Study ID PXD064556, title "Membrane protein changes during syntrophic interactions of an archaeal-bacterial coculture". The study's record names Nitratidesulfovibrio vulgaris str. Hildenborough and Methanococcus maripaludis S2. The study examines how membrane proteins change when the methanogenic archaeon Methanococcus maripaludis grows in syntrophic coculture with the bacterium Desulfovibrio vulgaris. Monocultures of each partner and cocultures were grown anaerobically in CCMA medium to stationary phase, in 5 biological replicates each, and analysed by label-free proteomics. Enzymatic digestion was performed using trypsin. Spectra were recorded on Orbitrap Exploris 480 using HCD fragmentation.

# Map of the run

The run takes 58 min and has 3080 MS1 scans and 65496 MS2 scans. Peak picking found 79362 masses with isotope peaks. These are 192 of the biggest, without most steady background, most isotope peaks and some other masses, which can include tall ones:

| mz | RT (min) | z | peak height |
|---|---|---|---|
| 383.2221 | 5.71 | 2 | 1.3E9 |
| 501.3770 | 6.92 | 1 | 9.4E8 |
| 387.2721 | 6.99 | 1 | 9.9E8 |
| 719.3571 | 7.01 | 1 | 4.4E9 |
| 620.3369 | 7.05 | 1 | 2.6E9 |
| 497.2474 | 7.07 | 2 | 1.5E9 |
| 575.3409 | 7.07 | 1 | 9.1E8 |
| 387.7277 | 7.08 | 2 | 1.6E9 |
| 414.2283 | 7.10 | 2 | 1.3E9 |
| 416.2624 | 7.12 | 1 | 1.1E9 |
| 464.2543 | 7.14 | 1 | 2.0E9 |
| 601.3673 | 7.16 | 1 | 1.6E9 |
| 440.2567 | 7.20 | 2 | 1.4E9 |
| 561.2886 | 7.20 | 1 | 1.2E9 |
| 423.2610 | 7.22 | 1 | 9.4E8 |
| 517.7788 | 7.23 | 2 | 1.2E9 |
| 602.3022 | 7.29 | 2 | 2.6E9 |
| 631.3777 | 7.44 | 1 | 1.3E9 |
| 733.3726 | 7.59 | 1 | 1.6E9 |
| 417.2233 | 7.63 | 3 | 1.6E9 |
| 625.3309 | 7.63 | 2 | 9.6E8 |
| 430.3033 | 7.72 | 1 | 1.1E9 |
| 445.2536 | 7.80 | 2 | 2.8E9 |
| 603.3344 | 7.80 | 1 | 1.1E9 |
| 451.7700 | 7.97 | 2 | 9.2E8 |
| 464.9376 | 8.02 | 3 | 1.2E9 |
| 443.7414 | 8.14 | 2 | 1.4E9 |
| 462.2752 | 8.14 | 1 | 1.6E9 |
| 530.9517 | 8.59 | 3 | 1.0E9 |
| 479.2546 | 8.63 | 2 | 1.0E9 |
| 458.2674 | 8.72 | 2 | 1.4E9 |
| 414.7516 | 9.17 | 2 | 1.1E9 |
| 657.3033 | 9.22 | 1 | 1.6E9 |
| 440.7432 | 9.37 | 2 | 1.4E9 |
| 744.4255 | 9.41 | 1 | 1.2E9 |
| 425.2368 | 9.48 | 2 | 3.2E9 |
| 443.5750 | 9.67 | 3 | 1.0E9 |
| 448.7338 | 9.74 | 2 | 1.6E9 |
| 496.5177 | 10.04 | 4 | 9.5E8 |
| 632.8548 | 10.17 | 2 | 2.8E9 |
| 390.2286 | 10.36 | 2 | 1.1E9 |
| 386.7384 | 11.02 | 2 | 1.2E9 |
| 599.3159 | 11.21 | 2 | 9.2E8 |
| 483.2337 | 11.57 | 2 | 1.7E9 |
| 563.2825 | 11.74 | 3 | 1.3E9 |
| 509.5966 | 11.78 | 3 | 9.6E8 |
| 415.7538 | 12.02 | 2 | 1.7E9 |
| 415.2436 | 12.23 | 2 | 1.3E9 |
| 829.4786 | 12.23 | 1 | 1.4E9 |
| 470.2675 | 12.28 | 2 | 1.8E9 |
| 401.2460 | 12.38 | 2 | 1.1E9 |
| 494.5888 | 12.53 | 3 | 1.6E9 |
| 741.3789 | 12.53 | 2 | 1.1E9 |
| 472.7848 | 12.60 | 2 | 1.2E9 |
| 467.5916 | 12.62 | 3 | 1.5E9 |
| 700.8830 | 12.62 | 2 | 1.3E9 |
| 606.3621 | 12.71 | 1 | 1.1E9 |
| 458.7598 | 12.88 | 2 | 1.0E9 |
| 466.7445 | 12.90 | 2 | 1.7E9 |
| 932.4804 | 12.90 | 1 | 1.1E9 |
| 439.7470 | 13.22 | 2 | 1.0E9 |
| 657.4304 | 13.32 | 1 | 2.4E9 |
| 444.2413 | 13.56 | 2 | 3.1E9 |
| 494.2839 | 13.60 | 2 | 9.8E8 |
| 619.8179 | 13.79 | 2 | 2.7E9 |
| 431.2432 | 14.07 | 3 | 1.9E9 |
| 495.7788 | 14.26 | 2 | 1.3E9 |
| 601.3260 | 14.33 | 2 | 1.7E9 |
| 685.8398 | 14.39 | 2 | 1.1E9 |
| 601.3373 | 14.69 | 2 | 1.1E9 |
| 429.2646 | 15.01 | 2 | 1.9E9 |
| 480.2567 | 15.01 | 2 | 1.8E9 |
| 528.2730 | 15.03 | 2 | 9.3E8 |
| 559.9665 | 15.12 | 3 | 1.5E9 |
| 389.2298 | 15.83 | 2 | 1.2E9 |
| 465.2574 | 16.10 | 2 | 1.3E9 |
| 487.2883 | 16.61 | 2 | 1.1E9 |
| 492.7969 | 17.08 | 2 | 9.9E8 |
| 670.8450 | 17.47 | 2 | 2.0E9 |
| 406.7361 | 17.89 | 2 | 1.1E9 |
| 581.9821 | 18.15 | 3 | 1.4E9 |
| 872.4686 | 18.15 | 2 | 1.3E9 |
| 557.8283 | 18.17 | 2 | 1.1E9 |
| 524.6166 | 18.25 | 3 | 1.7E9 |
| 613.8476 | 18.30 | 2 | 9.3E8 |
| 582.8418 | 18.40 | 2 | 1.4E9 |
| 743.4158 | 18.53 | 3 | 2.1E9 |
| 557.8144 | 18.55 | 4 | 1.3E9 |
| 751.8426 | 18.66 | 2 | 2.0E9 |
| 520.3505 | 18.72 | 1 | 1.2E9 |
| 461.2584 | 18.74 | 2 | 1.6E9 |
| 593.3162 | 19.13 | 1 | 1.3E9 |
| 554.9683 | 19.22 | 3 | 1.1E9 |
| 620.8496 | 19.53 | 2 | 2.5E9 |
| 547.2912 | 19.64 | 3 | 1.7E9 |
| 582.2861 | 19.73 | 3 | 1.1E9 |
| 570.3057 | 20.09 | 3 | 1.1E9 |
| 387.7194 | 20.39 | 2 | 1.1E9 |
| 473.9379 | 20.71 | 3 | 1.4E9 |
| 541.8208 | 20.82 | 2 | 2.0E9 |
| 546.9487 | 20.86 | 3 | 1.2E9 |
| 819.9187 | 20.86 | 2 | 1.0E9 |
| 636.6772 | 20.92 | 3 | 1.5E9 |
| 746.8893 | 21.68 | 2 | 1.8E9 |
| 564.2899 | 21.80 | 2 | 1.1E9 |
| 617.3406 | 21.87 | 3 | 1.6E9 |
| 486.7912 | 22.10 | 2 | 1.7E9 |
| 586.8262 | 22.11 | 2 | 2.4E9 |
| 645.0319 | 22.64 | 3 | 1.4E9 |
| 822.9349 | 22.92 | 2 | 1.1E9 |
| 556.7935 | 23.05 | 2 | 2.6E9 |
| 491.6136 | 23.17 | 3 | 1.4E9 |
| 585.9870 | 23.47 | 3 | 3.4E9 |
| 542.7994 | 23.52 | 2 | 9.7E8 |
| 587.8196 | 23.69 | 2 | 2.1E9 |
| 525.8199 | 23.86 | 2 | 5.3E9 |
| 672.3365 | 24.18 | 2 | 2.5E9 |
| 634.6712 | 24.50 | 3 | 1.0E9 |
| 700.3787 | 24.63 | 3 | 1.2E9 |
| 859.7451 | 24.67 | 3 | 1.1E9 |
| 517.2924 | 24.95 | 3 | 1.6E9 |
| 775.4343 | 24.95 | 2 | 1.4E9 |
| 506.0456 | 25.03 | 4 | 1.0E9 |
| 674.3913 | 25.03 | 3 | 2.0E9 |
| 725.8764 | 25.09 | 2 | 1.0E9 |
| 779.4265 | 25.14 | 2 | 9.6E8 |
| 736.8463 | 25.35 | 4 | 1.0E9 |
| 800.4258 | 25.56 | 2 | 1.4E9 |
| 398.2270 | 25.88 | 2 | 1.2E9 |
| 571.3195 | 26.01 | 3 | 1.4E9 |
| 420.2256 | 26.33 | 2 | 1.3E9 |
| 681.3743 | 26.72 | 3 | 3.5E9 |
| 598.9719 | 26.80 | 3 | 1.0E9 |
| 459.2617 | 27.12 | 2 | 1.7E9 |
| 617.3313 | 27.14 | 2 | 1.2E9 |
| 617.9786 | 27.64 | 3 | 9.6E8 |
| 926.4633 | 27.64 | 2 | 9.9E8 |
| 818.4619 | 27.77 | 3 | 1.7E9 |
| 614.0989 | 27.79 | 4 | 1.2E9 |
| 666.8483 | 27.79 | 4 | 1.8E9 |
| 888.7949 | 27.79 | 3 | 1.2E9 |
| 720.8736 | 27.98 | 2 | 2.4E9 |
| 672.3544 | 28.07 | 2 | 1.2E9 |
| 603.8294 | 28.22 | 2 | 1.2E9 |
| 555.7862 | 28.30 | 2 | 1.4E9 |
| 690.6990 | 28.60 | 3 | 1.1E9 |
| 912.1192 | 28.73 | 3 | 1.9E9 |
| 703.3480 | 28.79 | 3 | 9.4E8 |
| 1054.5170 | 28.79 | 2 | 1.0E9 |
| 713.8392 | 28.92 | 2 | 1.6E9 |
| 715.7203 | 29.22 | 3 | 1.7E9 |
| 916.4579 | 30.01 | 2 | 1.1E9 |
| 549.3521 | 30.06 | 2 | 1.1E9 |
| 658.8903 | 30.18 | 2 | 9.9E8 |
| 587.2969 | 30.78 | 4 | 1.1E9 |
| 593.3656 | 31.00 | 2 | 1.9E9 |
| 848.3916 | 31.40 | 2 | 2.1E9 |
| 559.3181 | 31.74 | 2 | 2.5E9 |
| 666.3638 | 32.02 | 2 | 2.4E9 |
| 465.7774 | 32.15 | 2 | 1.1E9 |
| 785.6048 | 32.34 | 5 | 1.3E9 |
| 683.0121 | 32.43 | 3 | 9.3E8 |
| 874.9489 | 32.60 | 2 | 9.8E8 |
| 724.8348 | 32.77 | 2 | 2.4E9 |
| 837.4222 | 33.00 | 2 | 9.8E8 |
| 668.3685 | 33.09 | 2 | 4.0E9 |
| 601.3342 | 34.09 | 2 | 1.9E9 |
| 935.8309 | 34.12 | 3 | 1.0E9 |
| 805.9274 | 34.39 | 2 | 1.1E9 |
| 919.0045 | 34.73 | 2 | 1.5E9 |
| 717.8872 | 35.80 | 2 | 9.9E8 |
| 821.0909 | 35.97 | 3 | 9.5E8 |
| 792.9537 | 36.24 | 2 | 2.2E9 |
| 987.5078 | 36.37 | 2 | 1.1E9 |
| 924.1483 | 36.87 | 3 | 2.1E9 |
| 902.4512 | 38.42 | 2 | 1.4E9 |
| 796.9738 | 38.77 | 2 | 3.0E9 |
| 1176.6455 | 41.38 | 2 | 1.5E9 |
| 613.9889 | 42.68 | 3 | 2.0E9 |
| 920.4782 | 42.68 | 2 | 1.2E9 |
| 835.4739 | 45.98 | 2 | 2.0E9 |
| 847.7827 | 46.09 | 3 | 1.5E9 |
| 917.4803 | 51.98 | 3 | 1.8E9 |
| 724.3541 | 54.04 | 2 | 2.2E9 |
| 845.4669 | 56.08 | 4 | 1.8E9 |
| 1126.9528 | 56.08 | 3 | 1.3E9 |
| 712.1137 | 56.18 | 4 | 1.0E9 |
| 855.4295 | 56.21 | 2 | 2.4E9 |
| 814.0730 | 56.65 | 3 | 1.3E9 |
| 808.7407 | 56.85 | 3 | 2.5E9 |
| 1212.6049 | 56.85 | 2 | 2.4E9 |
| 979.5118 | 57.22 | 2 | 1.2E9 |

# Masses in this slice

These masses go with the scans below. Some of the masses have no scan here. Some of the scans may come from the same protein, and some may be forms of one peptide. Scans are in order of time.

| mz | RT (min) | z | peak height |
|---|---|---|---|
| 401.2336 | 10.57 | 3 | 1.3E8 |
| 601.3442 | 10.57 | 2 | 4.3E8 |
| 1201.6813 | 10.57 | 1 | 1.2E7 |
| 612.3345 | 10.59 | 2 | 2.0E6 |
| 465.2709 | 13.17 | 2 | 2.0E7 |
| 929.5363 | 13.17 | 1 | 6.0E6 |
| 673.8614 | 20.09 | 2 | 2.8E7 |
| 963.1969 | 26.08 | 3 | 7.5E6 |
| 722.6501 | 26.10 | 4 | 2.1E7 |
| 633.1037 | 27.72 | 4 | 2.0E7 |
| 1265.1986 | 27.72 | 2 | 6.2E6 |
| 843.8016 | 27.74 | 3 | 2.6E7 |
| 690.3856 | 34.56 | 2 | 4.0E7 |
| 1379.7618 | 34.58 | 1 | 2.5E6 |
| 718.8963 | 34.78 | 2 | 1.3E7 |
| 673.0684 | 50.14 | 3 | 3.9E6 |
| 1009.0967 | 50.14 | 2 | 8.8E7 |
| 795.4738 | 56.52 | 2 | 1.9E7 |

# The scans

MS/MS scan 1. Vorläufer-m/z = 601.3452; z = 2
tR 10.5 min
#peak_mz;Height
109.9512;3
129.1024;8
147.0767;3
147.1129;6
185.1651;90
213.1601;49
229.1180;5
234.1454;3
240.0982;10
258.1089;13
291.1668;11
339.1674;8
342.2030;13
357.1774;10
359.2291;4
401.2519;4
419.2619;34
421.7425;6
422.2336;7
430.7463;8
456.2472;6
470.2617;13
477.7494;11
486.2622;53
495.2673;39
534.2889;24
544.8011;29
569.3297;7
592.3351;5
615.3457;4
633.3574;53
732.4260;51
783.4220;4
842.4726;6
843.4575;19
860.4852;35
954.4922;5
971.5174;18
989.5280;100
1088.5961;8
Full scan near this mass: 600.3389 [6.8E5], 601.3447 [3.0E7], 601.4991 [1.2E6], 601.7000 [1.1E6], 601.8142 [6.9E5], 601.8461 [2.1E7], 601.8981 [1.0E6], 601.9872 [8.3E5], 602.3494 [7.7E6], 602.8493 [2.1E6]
Best candidate: LVEQVVDKGSK
Match probability: 0.99
From: CDC48 cell division cycle protein family member (MMP0176, Q6M0U2)
Assignments: 147.1129 (y1); 234.1454 (y2); 291.1668 (y3); 419.2619 (y4); 534.2889 (y5); 633.3574 (y6); 732.4260 (y7); 860.4852 (y8); 430.7463 (y8²⁺); 989.5280 (y9); 495.2673 (y9²⁺); 1088.5961 (y10); 544.8011 (y10²⁺); 213.1601 (b2); 342.2030 (b3); 470.2617 (b4); 569.3297 (b5); 783.4220 (b7); 129.1024 (y1-H2O); 401.2519 (y4-H2O); 615.3457 (y6-H2O); 842.4726 (y8-H2O); 843.4575 (y8-NH3); 421.7425 (y8-H2O²⁺); 422.2336 (y8-NH3²⁺); 971.5174 (y9-H2O); 486.2622 (y9-H2O²⁺); 185.1651 (a2); 592.3351 (parent-H2O²⁺); 229.1180 (int(VE)); 240.0982 (int(EQ-H2O)); 258.1089 (int(EQ)); 339.1674 (int(VEQ-H2O)); 357.1774 (int(VEQ)); 456.2472 (int(VEQV))

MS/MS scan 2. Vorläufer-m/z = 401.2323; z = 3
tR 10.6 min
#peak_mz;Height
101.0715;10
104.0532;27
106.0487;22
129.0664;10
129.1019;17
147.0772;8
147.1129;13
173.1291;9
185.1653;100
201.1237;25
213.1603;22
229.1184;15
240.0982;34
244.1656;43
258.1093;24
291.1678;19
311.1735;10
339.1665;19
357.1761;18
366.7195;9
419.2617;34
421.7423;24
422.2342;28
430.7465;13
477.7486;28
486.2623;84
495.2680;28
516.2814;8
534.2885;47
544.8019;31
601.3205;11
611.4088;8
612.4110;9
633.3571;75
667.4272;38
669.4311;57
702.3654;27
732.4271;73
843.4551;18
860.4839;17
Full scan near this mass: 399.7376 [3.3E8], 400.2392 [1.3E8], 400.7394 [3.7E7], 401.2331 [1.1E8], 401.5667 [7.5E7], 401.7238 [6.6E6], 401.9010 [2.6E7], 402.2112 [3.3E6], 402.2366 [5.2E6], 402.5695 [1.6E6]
Same neutral mass as scan 1, at another charge and at about the same time. Recurring here: scan 1's y4, y5, y6, y7, y8, y8²⁺, y9²⁺ and y10²⁺.
Best candidate: LVEQVVDKGSK
Match probability: 0.99
From: CDC48 cell division cycle protein family member (MMP0176, Q6M0U2)
Assignments: 147.1129 (y1); 291.1678 (y3); 419.2617 (y4); 534.2885 (y5); 633.3571 (y6); 732.4271 (y7); 366.7195 (y7²⁺); 860.4839 (y8); 430.7465 (y8²⁺); 495.2680 (y9²⁺); 544.8019 (y10²⁺); 213.1603 (b2); 129.1019 (y1-H2O); 516.2814 (y5-H2O); 843.4551 (y8-NH3); 421.7423 (y8-H2O²⁺); 422.2342 (y8-NH3²⁺); 486.2623 (y9-H2O²⁺); 185.1653 (a2); 201.1237 (int(VE-CO)); 229.1184 (int(VE)); 240.0982 (int(EQ-H2O)); 258.1093 (int(EQ)); 339.1665 (int(VEQ-H2O)); 357.1761 (int(VEQ)); 101.0715 (imm(Q))

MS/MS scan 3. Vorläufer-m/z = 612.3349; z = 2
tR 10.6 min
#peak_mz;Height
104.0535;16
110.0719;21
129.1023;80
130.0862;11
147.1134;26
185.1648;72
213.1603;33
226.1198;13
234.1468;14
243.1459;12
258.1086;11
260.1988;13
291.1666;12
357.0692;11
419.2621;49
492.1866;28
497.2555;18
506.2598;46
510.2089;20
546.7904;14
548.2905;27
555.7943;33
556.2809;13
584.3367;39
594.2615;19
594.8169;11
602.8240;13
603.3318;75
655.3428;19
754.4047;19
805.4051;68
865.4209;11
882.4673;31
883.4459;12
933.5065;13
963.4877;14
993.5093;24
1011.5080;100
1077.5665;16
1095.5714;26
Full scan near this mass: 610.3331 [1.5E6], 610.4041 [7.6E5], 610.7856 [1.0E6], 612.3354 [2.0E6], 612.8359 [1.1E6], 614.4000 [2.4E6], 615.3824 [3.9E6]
Compared with scan 1, this peptide measures about 21.98 Da heavier. Shared peaks include scan 1's b2, y1, y2, y3 and y4. Shifted by that mass: that scan's b7 to 805.4051, y5 to 556.2809, y6 to 655.3428, y7 to 754.4047, y8 to 882.4673.
Best candidate: LVEQVVDKGSK plus a sodium ion in place of a proton (+21.982 Da), site not determined
Match probability: 0.90
From: CDC48 cell division cycle protein family member (MMP0176, Q6M0U2)
Assignments: 147.1134 (y1); 234.1468 (y2); 291.1666 (y3); 419.2621 (y4); 556.2809 (y5); 655.3428 (y6); 754.4047 (y7); 882.4673 (y8); 1011.5080 (y9); 506.2598 (y9²⁺); 555.7943 (y10²⁺); 213.1603 (b2); 805.4051 (b7); 933.5065 (b8); 1077.5665 (b10); 129.1023 (y1-H2O); 130.0862 (y1-NH3); 993.5093 (y9-H2O); 497.2555 (y9-H2O²⁺); 546.7904 (y10-H2O²⁺); 185.1648 (a2); 603.3318 (parent-H2O²⁺); 258.1086 (int(EQ))

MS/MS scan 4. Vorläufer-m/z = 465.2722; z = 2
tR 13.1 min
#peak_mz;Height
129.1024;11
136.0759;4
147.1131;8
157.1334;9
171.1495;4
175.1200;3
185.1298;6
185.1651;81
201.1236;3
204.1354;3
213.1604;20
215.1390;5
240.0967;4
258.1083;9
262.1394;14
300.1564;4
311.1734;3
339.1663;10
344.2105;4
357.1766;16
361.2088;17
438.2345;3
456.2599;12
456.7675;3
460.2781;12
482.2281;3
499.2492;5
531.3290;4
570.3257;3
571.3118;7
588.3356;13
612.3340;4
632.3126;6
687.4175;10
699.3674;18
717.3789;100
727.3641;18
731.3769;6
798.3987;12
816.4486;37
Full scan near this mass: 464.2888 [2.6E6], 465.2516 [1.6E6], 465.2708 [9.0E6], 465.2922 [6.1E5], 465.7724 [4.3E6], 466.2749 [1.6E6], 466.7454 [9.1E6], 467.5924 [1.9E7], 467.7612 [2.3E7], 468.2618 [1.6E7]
Relative to scan 2, this peptide measures about 272.15 Da lighter. Recurring here: that scan's b2 and y1. Shifted by that mass: that scan's y5 to 262.1394 (y2 here), y6 to 361.2088 (y3 here), y7 to 460.2781 (y4 here), y8 to 588.3356 (y5 here).
Best candidate: LVEQVVDK
Match probability: 0.99
From: CDC48 cell division cycle protein family member (MMP0176, Q6M0U2)
Assignments: 147.1131 (y1); 262.1394 (y2); 361.2088 (y3); 460.2781 (y4); 588.3356 (y5); 717.3789 (y6); 816.4486 (y7); 213.1604 (b2); 129.1024 (y1-H2O); 570.3257 (y5-H2O); 571.3118 (y5-NH3); 699.3674 (y6-H2O); 185.1651 (a2); 456.2599 (parent-H2O²⁺); 240.0967 (int(EQ-H2O)); 258.1083 (int(EQ)); 339.1663 (int(VEQ-H2O)); 357.1766 (int(VEQ))

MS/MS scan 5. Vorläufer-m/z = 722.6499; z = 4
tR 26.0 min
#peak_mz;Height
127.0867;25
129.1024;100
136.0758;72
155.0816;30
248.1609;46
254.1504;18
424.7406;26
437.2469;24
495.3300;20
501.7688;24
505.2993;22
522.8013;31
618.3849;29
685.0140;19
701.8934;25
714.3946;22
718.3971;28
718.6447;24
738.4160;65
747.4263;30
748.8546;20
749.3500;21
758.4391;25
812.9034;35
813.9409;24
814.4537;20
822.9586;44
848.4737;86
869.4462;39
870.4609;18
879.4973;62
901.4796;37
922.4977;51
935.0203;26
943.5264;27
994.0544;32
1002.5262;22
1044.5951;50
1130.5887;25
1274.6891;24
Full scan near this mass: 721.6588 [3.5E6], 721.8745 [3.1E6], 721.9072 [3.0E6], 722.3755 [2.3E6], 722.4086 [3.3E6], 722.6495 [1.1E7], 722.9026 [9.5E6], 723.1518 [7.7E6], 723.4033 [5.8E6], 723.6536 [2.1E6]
Best candidate: GPVKINEYTQIELKTEPVTELKETK
Match probability: 0.99
From: CDC48 cell division cycle protein family member (MMP0176, Q6M0U2)
Assignments: 248.1609 (y2); 505.2993 (y4); 618.3849 (y5); 747.4263 (y6); 848.4737 (y7); 424.7406 (y7²⁺); 1044.5951 (y9); 522.8013 (y9²⁺); 1274.6891 (y11); 701.8934 (y12²⁺); 758.4391 (y13²⁺); 822.9586 (y14²⁺); 879.4973 (y15²⁺); 943.5264 (y16²⁺); 994.0544 (y17²⁺); 155.0816 (b2); 254.1504 (b3); 495.3300 (b5); 738.4160 (b7); 901.4796 (b8); 1002.5262 (b9); 501.7688 (b9²⁺); 1130.5887 (b10); 922.4977 (b16²⁺); 714.3946 (b19³⁺); 129.1024 (y1-H2O); 935.0203 (y16-NH3²⁺); 127.0867 (a2); 718.3971 (parent-NH3⁴⁺); 136.0758 (imm(Y)); 718.6447 (parent-NH3⁴⁺ isotope)

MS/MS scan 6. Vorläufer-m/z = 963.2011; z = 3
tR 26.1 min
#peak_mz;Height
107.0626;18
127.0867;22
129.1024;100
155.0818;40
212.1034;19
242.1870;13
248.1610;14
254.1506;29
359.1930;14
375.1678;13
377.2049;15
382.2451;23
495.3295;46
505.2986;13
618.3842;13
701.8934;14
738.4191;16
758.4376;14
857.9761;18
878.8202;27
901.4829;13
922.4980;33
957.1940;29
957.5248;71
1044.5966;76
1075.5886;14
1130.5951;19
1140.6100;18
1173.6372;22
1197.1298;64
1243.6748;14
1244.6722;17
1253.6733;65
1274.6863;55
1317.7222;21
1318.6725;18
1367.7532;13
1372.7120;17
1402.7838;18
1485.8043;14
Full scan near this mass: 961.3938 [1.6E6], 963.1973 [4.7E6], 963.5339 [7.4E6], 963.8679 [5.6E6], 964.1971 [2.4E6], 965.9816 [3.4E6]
Same neutral mass as scan 5, at another charge and at about the same time. Recurring here: scan 5's b16²⁺, y2, y4, y5, y9, y11, y12²⁺ and y13²⁺.
Best candidate: GPVKINEYTQIELKTEPVTELKETK
Match probability: 0.99
From: CDC48 cell division cycle protein family member (MMP0176, Q6M0U2)
Assignments: 248.1610 (y2); 377.2049 (y3); 505.2986 (y4); 618.3842 (y5); 1044.5966 (y9); 1173.6372 (y10); 1274.6863 (y11); 1402.7838 (y12); 701.8934 (y12²⁺); 758.4376 (y13²⁺); 1075.5886 (y18²⁺); 1197.1298 (y20²⁺); 1253.6733 (y21²⁺); 1317.7222 (y22²⁺); 878.8202 (y22³⁺); 155.0818 (b2); 254.1506 (b3); 382.2451 (b4); 495.3295 (b5); 738.4191 (b7); 901.4829 (b8); 1130.5951 (b10); 1243.6748 (b11); 1372.7120 (b12); 1485.8043 (b13); 857.9761 (b15²⁺); 922.4980 (b16²⁺); 129.1024 (y1-H2O); 359.1930 (y3-H2O); 1244.6722 (y21-H2O²⁺); 127.0867 (a2); 957.1940 (parent-H2O³⁺); 957.5248 (parent-NH3³⁺); 242.1870 (int(KI))

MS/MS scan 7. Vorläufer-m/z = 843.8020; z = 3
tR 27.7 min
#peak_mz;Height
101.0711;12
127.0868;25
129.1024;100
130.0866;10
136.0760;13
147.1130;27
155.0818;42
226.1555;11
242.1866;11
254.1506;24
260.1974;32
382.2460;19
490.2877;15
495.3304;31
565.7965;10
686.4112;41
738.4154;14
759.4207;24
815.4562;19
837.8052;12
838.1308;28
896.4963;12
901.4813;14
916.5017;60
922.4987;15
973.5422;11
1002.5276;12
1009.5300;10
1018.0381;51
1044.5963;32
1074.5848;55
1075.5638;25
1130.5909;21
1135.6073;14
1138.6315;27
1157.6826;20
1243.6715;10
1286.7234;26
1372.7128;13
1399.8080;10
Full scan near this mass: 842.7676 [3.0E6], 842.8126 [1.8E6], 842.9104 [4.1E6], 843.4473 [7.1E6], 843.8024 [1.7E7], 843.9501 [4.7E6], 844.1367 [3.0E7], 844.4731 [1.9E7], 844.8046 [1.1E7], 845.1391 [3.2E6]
Compared with scan 5, this peptide measures about 358.19 Da lighter. Recurring here: that scan's b2, b3, b5, b7, b8, b9, b10 and b16²⁺. Moved by the same mass: scan 5's y4 to 147.1130 (y1 here), y5 to 260.1974 (y2 here), y7 to 490.2877 (y4 here), y9 to 686.4112 (y6 here), y11 to 916.5017 (y8 here).
Best candidate: GPVKINEYTQIELKTEPVTELK
Match probability: 0.99
From: CDC48 cell division cycle protein family member (MMP0176, Q6M0U2)
Assignments: 147.1130 (y1); 260.1974 (y2); 490.2877 (y4); 686.4112 (y6); 815.4562 (y7); 916.5017 (y8); 1044.5963 (y9); 1157.6826 (y10); 1286.7234 (y11); 1399.8080 (y12); 896.4963 (y15²⁺); 1018.0381 (y17²⁺); 1074.5848 (y18²⁺); 1138.6315 (y19²⁺); 759.4207 (y19³⁺); 155.0818 (b2); 254.1506 (b3); 382.2460 (b4); 495.3304 (b5); 738.4154 (b7); 901.4813 (b8); 1002.5276 (b9); 1130.5909 (b10); 565.7965 (b10²⁺); 1243.6715 (b11); 1372.7128 (b12); 922.4987 (b16²⁺); 1135.6073 (b20²⁺); 129.1024 (y1-H2O); 130.0866 (y1-NH3); 242.1866 (y2-H2O); 1009.5300 (y17-NH3²⁺); 127.0868 (a2); 226.1555 (a3); 837.8052 (parent-H2O³⁺); 838.1308 (parent-NH3³⁺); 101.0711 (imm(Q)); 136.0760 (imm(Y))

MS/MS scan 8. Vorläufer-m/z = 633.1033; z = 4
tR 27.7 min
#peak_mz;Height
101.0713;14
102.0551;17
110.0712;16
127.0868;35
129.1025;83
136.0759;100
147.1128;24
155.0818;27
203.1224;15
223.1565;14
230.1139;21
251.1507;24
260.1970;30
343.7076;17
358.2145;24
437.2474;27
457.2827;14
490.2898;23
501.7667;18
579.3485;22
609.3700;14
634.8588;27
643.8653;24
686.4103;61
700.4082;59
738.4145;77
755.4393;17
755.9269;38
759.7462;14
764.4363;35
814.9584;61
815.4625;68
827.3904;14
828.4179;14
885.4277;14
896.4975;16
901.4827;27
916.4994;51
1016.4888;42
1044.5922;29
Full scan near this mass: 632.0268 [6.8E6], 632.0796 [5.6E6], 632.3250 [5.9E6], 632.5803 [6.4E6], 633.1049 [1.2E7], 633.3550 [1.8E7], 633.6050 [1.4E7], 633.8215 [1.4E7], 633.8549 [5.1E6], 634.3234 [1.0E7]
Same neutral mass as scan 7, at another charge and at about the same time. The peaks in common include scan 7's y1, y2, y4, y6, y7, y8, y9 and y15²⁺.
Best candidate: GPVKINEYTQIELKTEPVTELK
Match probability: 0.99
From: CDC48 cell division cycle protein family member (MMP0176, Q6M0U2)
Assignments: 147.1128 (y1); 260.1970 (y2); 490.2898 (y4); 686.4103 (y6); 343.7076 (y6²⁺); 815.4625 (y7); 916.4994 (y8); 1044.5922 (y9); 579.3485 (y10²⁺); 643.8653 (y11²⁺); 700.4082 (y12²⁺); 764.4363 (y13²⁺); 814.9584 (y14²⁺); 896.4975 (y15²⁺); 155.0818 (b2); 609.3700 (b6); 738.4145 (b7); 901.4827 (b8); 501.7667 (b9²⁺); 129.1025 (y1-H2O); 634.8588 (y11-H2O²⁺); 755.4393 (y13-H2O²⁺); 755.9269 (y13-NH3²⁺); 127.0868 (a2); 230.1139 (int(TQ)); 101.0713 (imm(Q)); 102.0551 (imm(E)); 136.0759 (imm(Y))

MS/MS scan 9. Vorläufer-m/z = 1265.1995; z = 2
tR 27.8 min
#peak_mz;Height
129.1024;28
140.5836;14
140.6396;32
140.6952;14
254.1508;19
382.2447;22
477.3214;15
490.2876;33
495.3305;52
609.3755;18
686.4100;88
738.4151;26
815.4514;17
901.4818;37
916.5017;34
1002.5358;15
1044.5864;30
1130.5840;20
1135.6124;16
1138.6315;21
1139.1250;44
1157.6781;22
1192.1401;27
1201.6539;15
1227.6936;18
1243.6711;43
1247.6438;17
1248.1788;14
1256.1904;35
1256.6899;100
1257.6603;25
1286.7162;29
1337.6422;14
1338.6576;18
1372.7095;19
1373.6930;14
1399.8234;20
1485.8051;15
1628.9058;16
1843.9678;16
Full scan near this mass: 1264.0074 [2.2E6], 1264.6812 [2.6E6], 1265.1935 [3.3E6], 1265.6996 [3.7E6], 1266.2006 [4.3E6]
Same neutral mass as scan 7, at another charge and at about the same time. Shared peaks include that scan's y6, y7, y8, y9, y10, y11, y12 and y19²⁺.
Best candidate: GPVKINEYTQIELKTEPVTELK
Match probability: 0.99
From: CDC48 cell division cycle protein family member (MMP0176, Q6M0U2)
Assignments: 490.2876 (y4); 686.4100 (y6); 815.4514 (y7); 916.5017 (y8); 1044.5864 (y9); 1157.6781 (y10); 1286.7162 (y11); 1399.8234 (y12); 1628.9058 (y14); 1138.6315 (y19²⁺); 254.1508 (b3); 382.2447 (b4); 495.3305 (b5); 609.3755 (b6); 738.4151 (b7); 901.4818 (b8); 1002.5358 (b9); 1130.5840 (b10); 1243.6711 (b11); 1372.7095 (b12); 1485.8051 (b13); 1843.9678 (b16); 1135.6124 (b20²⁺); 1192.1401 (b21²⁺); 129.1024 (y1-H2O); 1227.6936 (y21-H2O²⁺); 477.3214 (b5-H2O); 1256.1904 (parent-H2O²⁺); 1256.6899 (parent-NH3²⁺); 1139.1250 (y19²⁺ isotope)

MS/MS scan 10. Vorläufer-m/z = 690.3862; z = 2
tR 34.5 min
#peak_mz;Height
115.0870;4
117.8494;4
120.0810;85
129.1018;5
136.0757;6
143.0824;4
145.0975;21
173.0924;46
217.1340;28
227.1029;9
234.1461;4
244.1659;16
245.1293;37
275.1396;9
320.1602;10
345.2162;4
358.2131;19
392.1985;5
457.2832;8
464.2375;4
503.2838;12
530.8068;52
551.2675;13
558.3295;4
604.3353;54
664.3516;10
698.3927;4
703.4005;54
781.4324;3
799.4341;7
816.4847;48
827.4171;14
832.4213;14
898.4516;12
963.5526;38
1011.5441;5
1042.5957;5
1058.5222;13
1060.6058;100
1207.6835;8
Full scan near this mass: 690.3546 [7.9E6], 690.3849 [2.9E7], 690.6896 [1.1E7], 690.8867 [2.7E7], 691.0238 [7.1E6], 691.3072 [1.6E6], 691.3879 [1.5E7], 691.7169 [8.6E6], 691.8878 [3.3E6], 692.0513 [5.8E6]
Best candidate: TAFPFIVTGTTPK
Match probability: 0.99
From: CDC48 cell division cycle protein family member (MMP0176, Q6M0U2)
Assignments: 244.1659 (y2); 345.2162 (y3); 503.2838 (y5); 604.3353 (y6); 703.4005 (y7); 816.4847 (y8); 963.5526 (y9); 1060.6058 (y10); 530.8068 (y10²⁺); 1207.6835 (y11); 173.0924 (b2); 320.1602 (b3); 129.1018 (y1-H2O); 1042.5957 (y10-H2O); 145.0975 (a2); 217.1340 (int(FP-CO)); 245.1293 (int(FP)); 358.2131 (int(PFI)); 392.1985 (int(FPF)); 457.2832 (int(PFIV)); 558.3295 (int(PFIVT)); 120.0810 (imm(F))

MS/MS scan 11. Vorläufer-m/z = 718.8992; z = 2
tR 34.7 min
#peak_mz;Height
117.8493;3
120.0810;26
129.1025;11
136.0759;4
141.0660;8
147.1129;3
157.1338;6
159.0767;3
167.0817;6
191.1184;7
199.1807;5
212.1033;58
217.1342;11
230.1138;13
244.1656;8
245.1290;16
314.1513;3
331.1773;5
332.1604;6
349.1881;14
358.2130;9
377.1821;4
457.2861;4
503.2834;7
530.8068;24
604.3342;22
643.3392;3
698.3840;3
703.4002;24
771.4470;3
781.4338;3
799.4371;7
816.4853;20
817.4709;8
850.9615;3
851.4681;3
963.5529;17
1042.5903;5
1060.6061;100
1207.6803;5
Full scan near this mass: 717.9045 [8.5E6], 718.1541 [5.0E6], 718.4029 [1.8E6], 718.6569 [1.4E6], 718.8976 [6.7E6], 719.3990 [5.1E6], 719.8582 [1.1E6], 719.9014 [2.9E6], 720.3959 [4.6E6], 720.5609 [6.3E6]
Relative to scan 10, this peptide measures about 57.03 Da heavier. Shared peaks include scan 10's y5, y6, y7, y8, y9, y10, y10²⁺ and y11. Shifted by that mass: scan 10's b2 to 230.1138 (b3 here), b3 to 377.1821 (b4 here).
Best candidate: GTAFPFIVTGTTPK
Match probability: 0.99
From: CDC48 cell division cycle protein family member (MMP0176, Q6M0U2)
Assignments: 147.1129 (y1); 244.1656 (y2); 503.2834 (y5); 604.3342 (y6); 703.4002 (y7); 816.4853 (y8); 963.5529 (y9); 1060.6061 (y10); 530.8068 (y10²⁺); 1207.6803 (y11); 159.0767 (b2); 230.1138 (b3); 377.1821 (b4); 129.1025 (y1-H2O); 1042.5903 (y10-H2O); 141.0660 (b2-H2O); 212.1033 (b3-H2O); 349.1881 (a4); 217.1342 (int(FP-CO)); 245.1290 (int(FP)); 358.2130 (int(PFI)); 120.0810 (imm(F))

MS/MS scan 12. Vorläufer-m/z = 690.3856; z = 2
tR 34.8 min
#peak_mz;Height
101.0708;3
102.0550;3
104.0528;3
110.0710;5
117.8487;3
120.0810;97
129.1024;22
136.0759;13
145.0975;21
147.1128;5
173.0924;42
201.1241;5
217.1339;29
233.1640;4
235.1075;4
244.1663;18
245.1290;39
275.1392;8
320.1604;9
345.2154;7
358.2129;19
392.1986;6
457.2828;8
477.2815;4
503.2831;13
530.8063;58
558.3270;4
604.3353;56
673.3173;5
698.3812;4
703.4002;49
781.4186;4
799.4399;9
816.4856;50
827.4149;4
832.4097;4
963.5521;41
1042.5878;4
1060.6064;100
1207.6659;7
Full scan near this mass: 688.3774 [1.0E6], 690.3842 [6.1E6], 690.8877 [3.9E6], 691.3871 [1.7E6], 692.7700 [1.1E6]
The same precursor as scan 10 and at about the same time. Shared peaks include scan 10's y5, y6, y7, y8, y9, y10, y10²⁺ and y11.
Best candidate: TAFPFIVTGTTPK
Match probability: 0.99
From: CDC48 cell division cycle protein family member (MMP0176, Q6M0U2)
Assignments: 147.1128 (y1); 244.1663 (y2); 345.2154 (y3); 503.2831 (y5); 604.3353 (y6); 703.4002 (y7); 816.4856 (y8); 963.5521 (y9); 1060.6064 (y10); 530.8063 (y10²⁺); 1207.6659 (y11); 173.0924 (b2); 320.1604 (b3); 129.1024 (y1-H2O); 1042.5878 (y10-H2O); 145.0975 (a2); 201.1241 (int(VT)); 217.1339 (int(FP-CO)); 245.1290 (int(FP)); 358.2129 (int(PFI)); 392.1986 (int(FPF)); 457.2828 (int(PFIV)); 558.3270 (int(PFIVT)); 120.0810 (imm(F))

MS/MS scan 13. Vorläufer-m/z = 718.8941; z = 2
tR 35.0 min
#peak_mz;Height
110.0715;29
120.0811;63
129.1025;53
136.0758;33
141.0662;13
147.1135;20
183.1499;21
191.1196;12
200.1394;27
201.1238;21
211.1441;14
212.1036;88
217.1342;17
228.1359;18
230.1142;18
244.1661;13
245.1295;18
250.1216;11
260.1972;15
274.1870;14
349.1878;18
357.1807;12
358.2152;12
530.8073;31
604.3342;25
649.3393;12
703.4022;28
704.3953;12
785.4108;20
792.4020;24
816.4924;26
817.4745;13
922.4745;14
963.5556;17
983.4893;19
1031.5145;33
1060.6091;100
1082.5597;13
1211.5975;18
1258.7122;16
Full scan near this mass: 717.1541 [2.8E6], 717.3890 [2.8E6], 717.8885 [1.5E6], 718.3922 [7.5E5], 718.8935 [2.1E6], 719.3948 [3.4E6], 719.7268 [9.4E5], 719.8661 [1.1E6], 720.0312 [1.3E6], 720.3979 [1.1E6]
Same precursor as scan 11 and at about the same time. Shared peaks include scan 11's y1, y2, y6, y7, y8, y9, y10 and y10²⁺.
Best candidate: GTAFPFIVTGTTPK
Match probability: 0.99
From: CDC48 cell division cycle protein family member (MMP0176, Q6M0U2)
Assignments: 147.1135 (y1); 244.1661 (y2); 604.3342 (y6); 703.4022 (y7); 816.4924 (y8); 963.5556 (y9); 1060.6091 (y10); 530.8073 (y10²⁺); 230.1142 (b3); 129.1025 (y1-H2O); 141.0662 (b2-H2O); 212.1036 (b3-H2O); 201.1238 (int(VT)); 217.1342 (int(FP-CO)); 245.1295 (int(FP)); 357.1807 (int(GTTP)); 358.2152 (int(PFI)); 120.0811 (imm(F))

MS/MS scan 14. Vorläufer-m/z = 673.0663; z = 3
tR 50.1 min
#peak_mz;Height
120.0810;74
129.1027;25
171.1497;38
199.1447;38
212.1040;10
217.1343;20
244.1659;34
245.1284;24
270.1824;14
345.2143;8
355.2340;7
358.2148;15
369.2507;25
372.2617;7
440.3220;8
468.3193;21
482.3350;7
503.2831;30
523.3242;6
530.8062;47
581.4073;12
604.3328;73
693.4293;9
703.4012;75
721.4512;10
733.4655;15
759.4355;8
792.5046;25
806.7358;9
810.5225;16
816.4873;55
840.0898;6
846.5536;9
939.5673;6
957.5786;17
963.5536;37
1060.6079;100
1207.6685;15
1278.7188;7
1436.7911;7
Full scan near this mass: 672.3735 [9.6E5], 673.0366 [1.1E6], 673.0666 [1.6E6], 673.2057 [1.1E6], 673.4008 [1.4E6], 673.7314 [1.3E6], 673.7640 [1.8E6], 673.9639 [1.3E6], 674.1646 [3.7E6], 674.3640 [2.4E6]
Compared with scan 11, the neutral mass is about 580.39 Da heavier. Shared peaks include scan 11's y5, y6, y7, y8, y9, y10, y10²⁺ and y11. Shifted by that mass: that scan's b4 to 957.5786 (b10 here).
Best candidate: VVIGVLGTAFPFIVTGTTPK
Match probability: 0.99
From: CDC48 cell division cycle protein family member (MMP0176, Q6M0U2)
Assignments: 244.1659 (y2); 345.2143 (y3); 503.2831 (y5); 604.3328 (y6); 703.4012 (y7); 816.4873 (y8); 963.5536 (y9); 1060.6079 (y10); 530.8062 (y10²⁺); 1207.6685 (y11); 1278.7188 (y12); 1436.7911 (y14); 199.1447 (b2); 369.2507 (b4); 468.3193 (b5); 581.4073 (b6); 957.5786 (b10); 129.1027 (y1-H2O); 792.5046 (b9-H2O); 939.5673 (b10-H2O); 171.1497 (a2); 440.3220 (a5); 217.1343 (int(FP-CO)); 245.1284 (int(FP)); 270.1824 (int(VIG)); 358.2148 (int(PFI)); 120.0810 (imm(F))

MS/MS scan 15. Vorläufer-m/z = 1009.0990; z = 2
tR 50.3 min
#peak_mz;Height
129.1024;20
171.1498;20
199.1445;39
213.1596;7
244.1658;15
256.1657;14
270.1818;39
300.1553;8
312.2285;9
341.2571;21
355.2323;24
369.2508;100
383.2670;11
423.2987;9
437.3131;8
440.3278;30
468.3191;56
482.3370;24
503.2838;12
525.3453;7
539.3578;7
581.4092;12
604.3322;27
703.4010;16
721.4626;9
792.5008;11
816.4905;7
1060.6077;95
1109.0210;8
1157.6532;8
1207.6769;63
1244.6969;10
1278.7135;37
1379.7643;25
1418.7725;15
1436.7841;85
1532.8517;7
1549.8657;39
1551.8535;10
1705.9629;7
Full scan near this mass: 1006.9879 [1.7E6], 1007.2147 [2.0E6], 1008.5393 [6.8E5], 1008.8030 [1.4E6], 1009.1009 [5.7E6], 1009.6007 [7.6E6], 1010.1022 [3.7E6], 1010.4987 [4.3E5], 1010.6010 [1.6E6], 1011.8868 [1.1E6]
The same neutral mass as scan 14, at another charge and at about the same time. The peaks in common include scan 14's y5, y6, y7, y8, y10, y11, y12 and y14.
Best candidate: VVIGVLGTAFPFIVTGTTPK
Match probability: 0.99
From: CDC48 cell division cycle protein family member (MMP0176, Q6M0U2)
Assignments: 244.1658 (y2); 503.2838 (y5); 604.3322 (y6); 703.4010 (y7); 816.4905 (y8); 1060.6077 (y10); 1207.6769 (y11); 1278.7135 (y12); 1379.7643 (y13); 1436.7841 (y14); 1549.8657 (y15); 1705.9629 (y17); 199.1445 (b2); 312.2285 (b3); 369.2508 (b4); 468.3191 (b5); 581.4092 (b6); 129.1024 (y1-H2O); 1418.7725 (y14-H2O); 1532.8517 (y15-NH3); 721.4626 (b8-H2O); 792.5008 (b9-H2O); 171.1498 (a2); 341.2571 (a4); 440.3278 (a5); 213.1596 (int(VI)); 270.1818 (int(VIG)); 300.1553 (int(TTP)); 383.2670 (int(IGVL))

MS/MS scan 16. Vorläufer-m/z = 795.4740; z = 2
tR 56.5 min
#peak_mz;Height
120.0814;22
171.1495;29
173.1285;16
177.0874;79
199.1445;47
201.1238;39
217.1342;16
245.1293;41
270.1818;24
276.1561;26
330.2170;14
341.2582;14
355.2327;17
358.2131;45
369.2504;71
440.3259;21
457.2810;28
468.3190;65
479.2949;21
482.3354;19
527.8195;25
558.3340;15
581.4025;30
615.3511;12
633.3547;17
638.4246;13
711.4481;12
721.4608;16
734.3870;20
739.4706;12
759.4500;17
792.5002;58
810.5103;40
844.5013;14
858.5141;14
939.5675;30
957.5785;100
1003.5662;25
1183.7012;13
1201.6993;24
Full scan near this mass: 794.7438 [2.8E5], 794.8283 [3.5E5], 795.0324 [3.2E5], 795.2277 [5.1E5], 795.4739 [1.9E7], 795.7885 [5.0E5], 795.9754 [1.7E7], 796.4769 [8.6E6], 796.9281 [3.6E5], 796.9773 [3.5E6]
Compared with scan 14, the neutral mass is about 427.24 Da lighter. Shared peaks include that scan's b2, b4, b5, b6 and b10. Shifted by that mass: scan 14's y6 to 177.0874 (y2 here), y7 to 276.1561 (y3 here).
Best candidate: VVIGVLGTAFPFIVTG
Match probability: 0.99
From: CDC48 cell division cycle protein family member (MMP0176, Q6M0U2)
Assignments: 177.0874 (y2); 276.1561 (y3); 199.1445 (b2); 369.2504 (b4); 468.3190 (b5); 581.4025 (b6); 638.4246 (b7); 739.4706 (b8); 810.5103 (b9); 957.5785 (b10); 1201.6993 (b12); 615.3511 (y6-H2O); 721.4608 (b8-H2O); 792.5002 (b9-H2O); 939.5675 (b10-H2O); 171.1495 (a2); 341.2582 (a4); 440.3259 (a5); 173.1285 (int(VT-CO)); 201.1238 (int(VT)); 217.1342 (int(FP-CO)); 245.1293 (int(FP)); 270.1818 (int(VIG)); 358.2131 (int(PFI)); 457.2810 (int(PFIV)); 558.3340 (int(PFIVT)); 120.0814 (imm(F))

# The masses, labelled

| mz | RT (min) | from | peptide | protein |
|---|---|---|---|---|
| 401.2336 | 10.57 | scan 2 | LVEQVVDKGSK | CDC48 cell division cycle protein family member (Q6M0U2) |
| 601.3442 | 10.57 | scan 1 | LVEQVVDKGSK | CDC48 cell division cycle protein family member (Q6M0U2) |
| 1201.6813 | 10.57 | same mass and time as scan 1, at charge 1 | LVEQVVDKGSK | CDC48 cell division cycle protein family member (Q6M0U2) |
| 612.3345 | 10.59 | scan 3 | LVEQVVDKGSK and a sodium ion in place of a proton (+21.982 Da), position not fixed by the fragments | CDC48 cell division cycle protein family member (Q6M0U2) |
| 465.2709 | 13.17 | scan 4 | LVEQVVDK | CDC48 cell division cycle protein family member (Q6M0U2) |
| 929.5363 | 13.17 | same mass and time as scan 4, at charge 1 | LVEQVVDK | CDC48 cell division cycle protein family member (Q6M0U2) |
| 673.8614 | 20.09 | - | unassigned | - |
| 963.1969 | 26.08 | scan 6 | GPVKINEYTQIELKTEPVTELKETK | CDC48 cell division cycle protein family member (Q6M0U2) |
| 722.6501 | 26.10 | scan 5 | GPVKINEYTQIELKTEPVTELKETK | CDC48 cell division cycle protein family member (Q6M0U2) |
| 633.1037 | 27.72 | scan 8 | GPVKINEYTQIELKTEPVTELK | CDC48 cell division cycle protein family member (Q6M0U2) |
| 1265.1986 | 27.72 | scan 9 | GPVKINEYTQIELKTEPVTELK | CDC48 cell division cycle protein family member (Q6M0U2) |
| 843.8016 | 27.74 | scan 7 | GPVKINEYTQIELKTEPVTELK | CDC48 cell division cycle protein family member (Q6M0U2) |
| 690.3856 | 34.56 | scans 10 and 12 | TAFPFIVTGTTPK | CDC48 cell division cycle protein family member (Q6M0U2) |
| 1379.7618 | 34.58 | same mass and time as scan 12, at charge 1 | TAFPFIVTGTTPK | CDC48 cell division cycle protein family member (Q6M0U2) |
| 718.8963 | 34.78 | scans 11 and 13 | GTAFPFIVTGTTPK | CDC48 cell division cycle protein family member (Q6M0U2) |
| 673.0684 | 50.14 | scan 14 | VVIGVLGTAFPFIVTGTTPK | CDC48 cell division cycle protein family member (Q6M0U2) |
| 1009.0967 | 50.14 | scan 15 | VVIGVLGTAFPFIVTGTTPK | CDC48 cell division cycle protein family member (Q6M0U2) |
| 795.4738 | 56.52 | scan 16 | VVIGVLGTAFPFIVTG | CDC48 cell division cycle protein family member (Q6M0U2) |

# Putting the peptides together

- Scans 1, 2, 3, 4, 5, 6, 7, 8, 9, 10, 11, 12, 13, 14, 15 and 16: 8 peptides of CDC48 cell division cycle protein family member (MMP0176, Q6M0U2). These scans cover residues 115-170 of its 788 residues.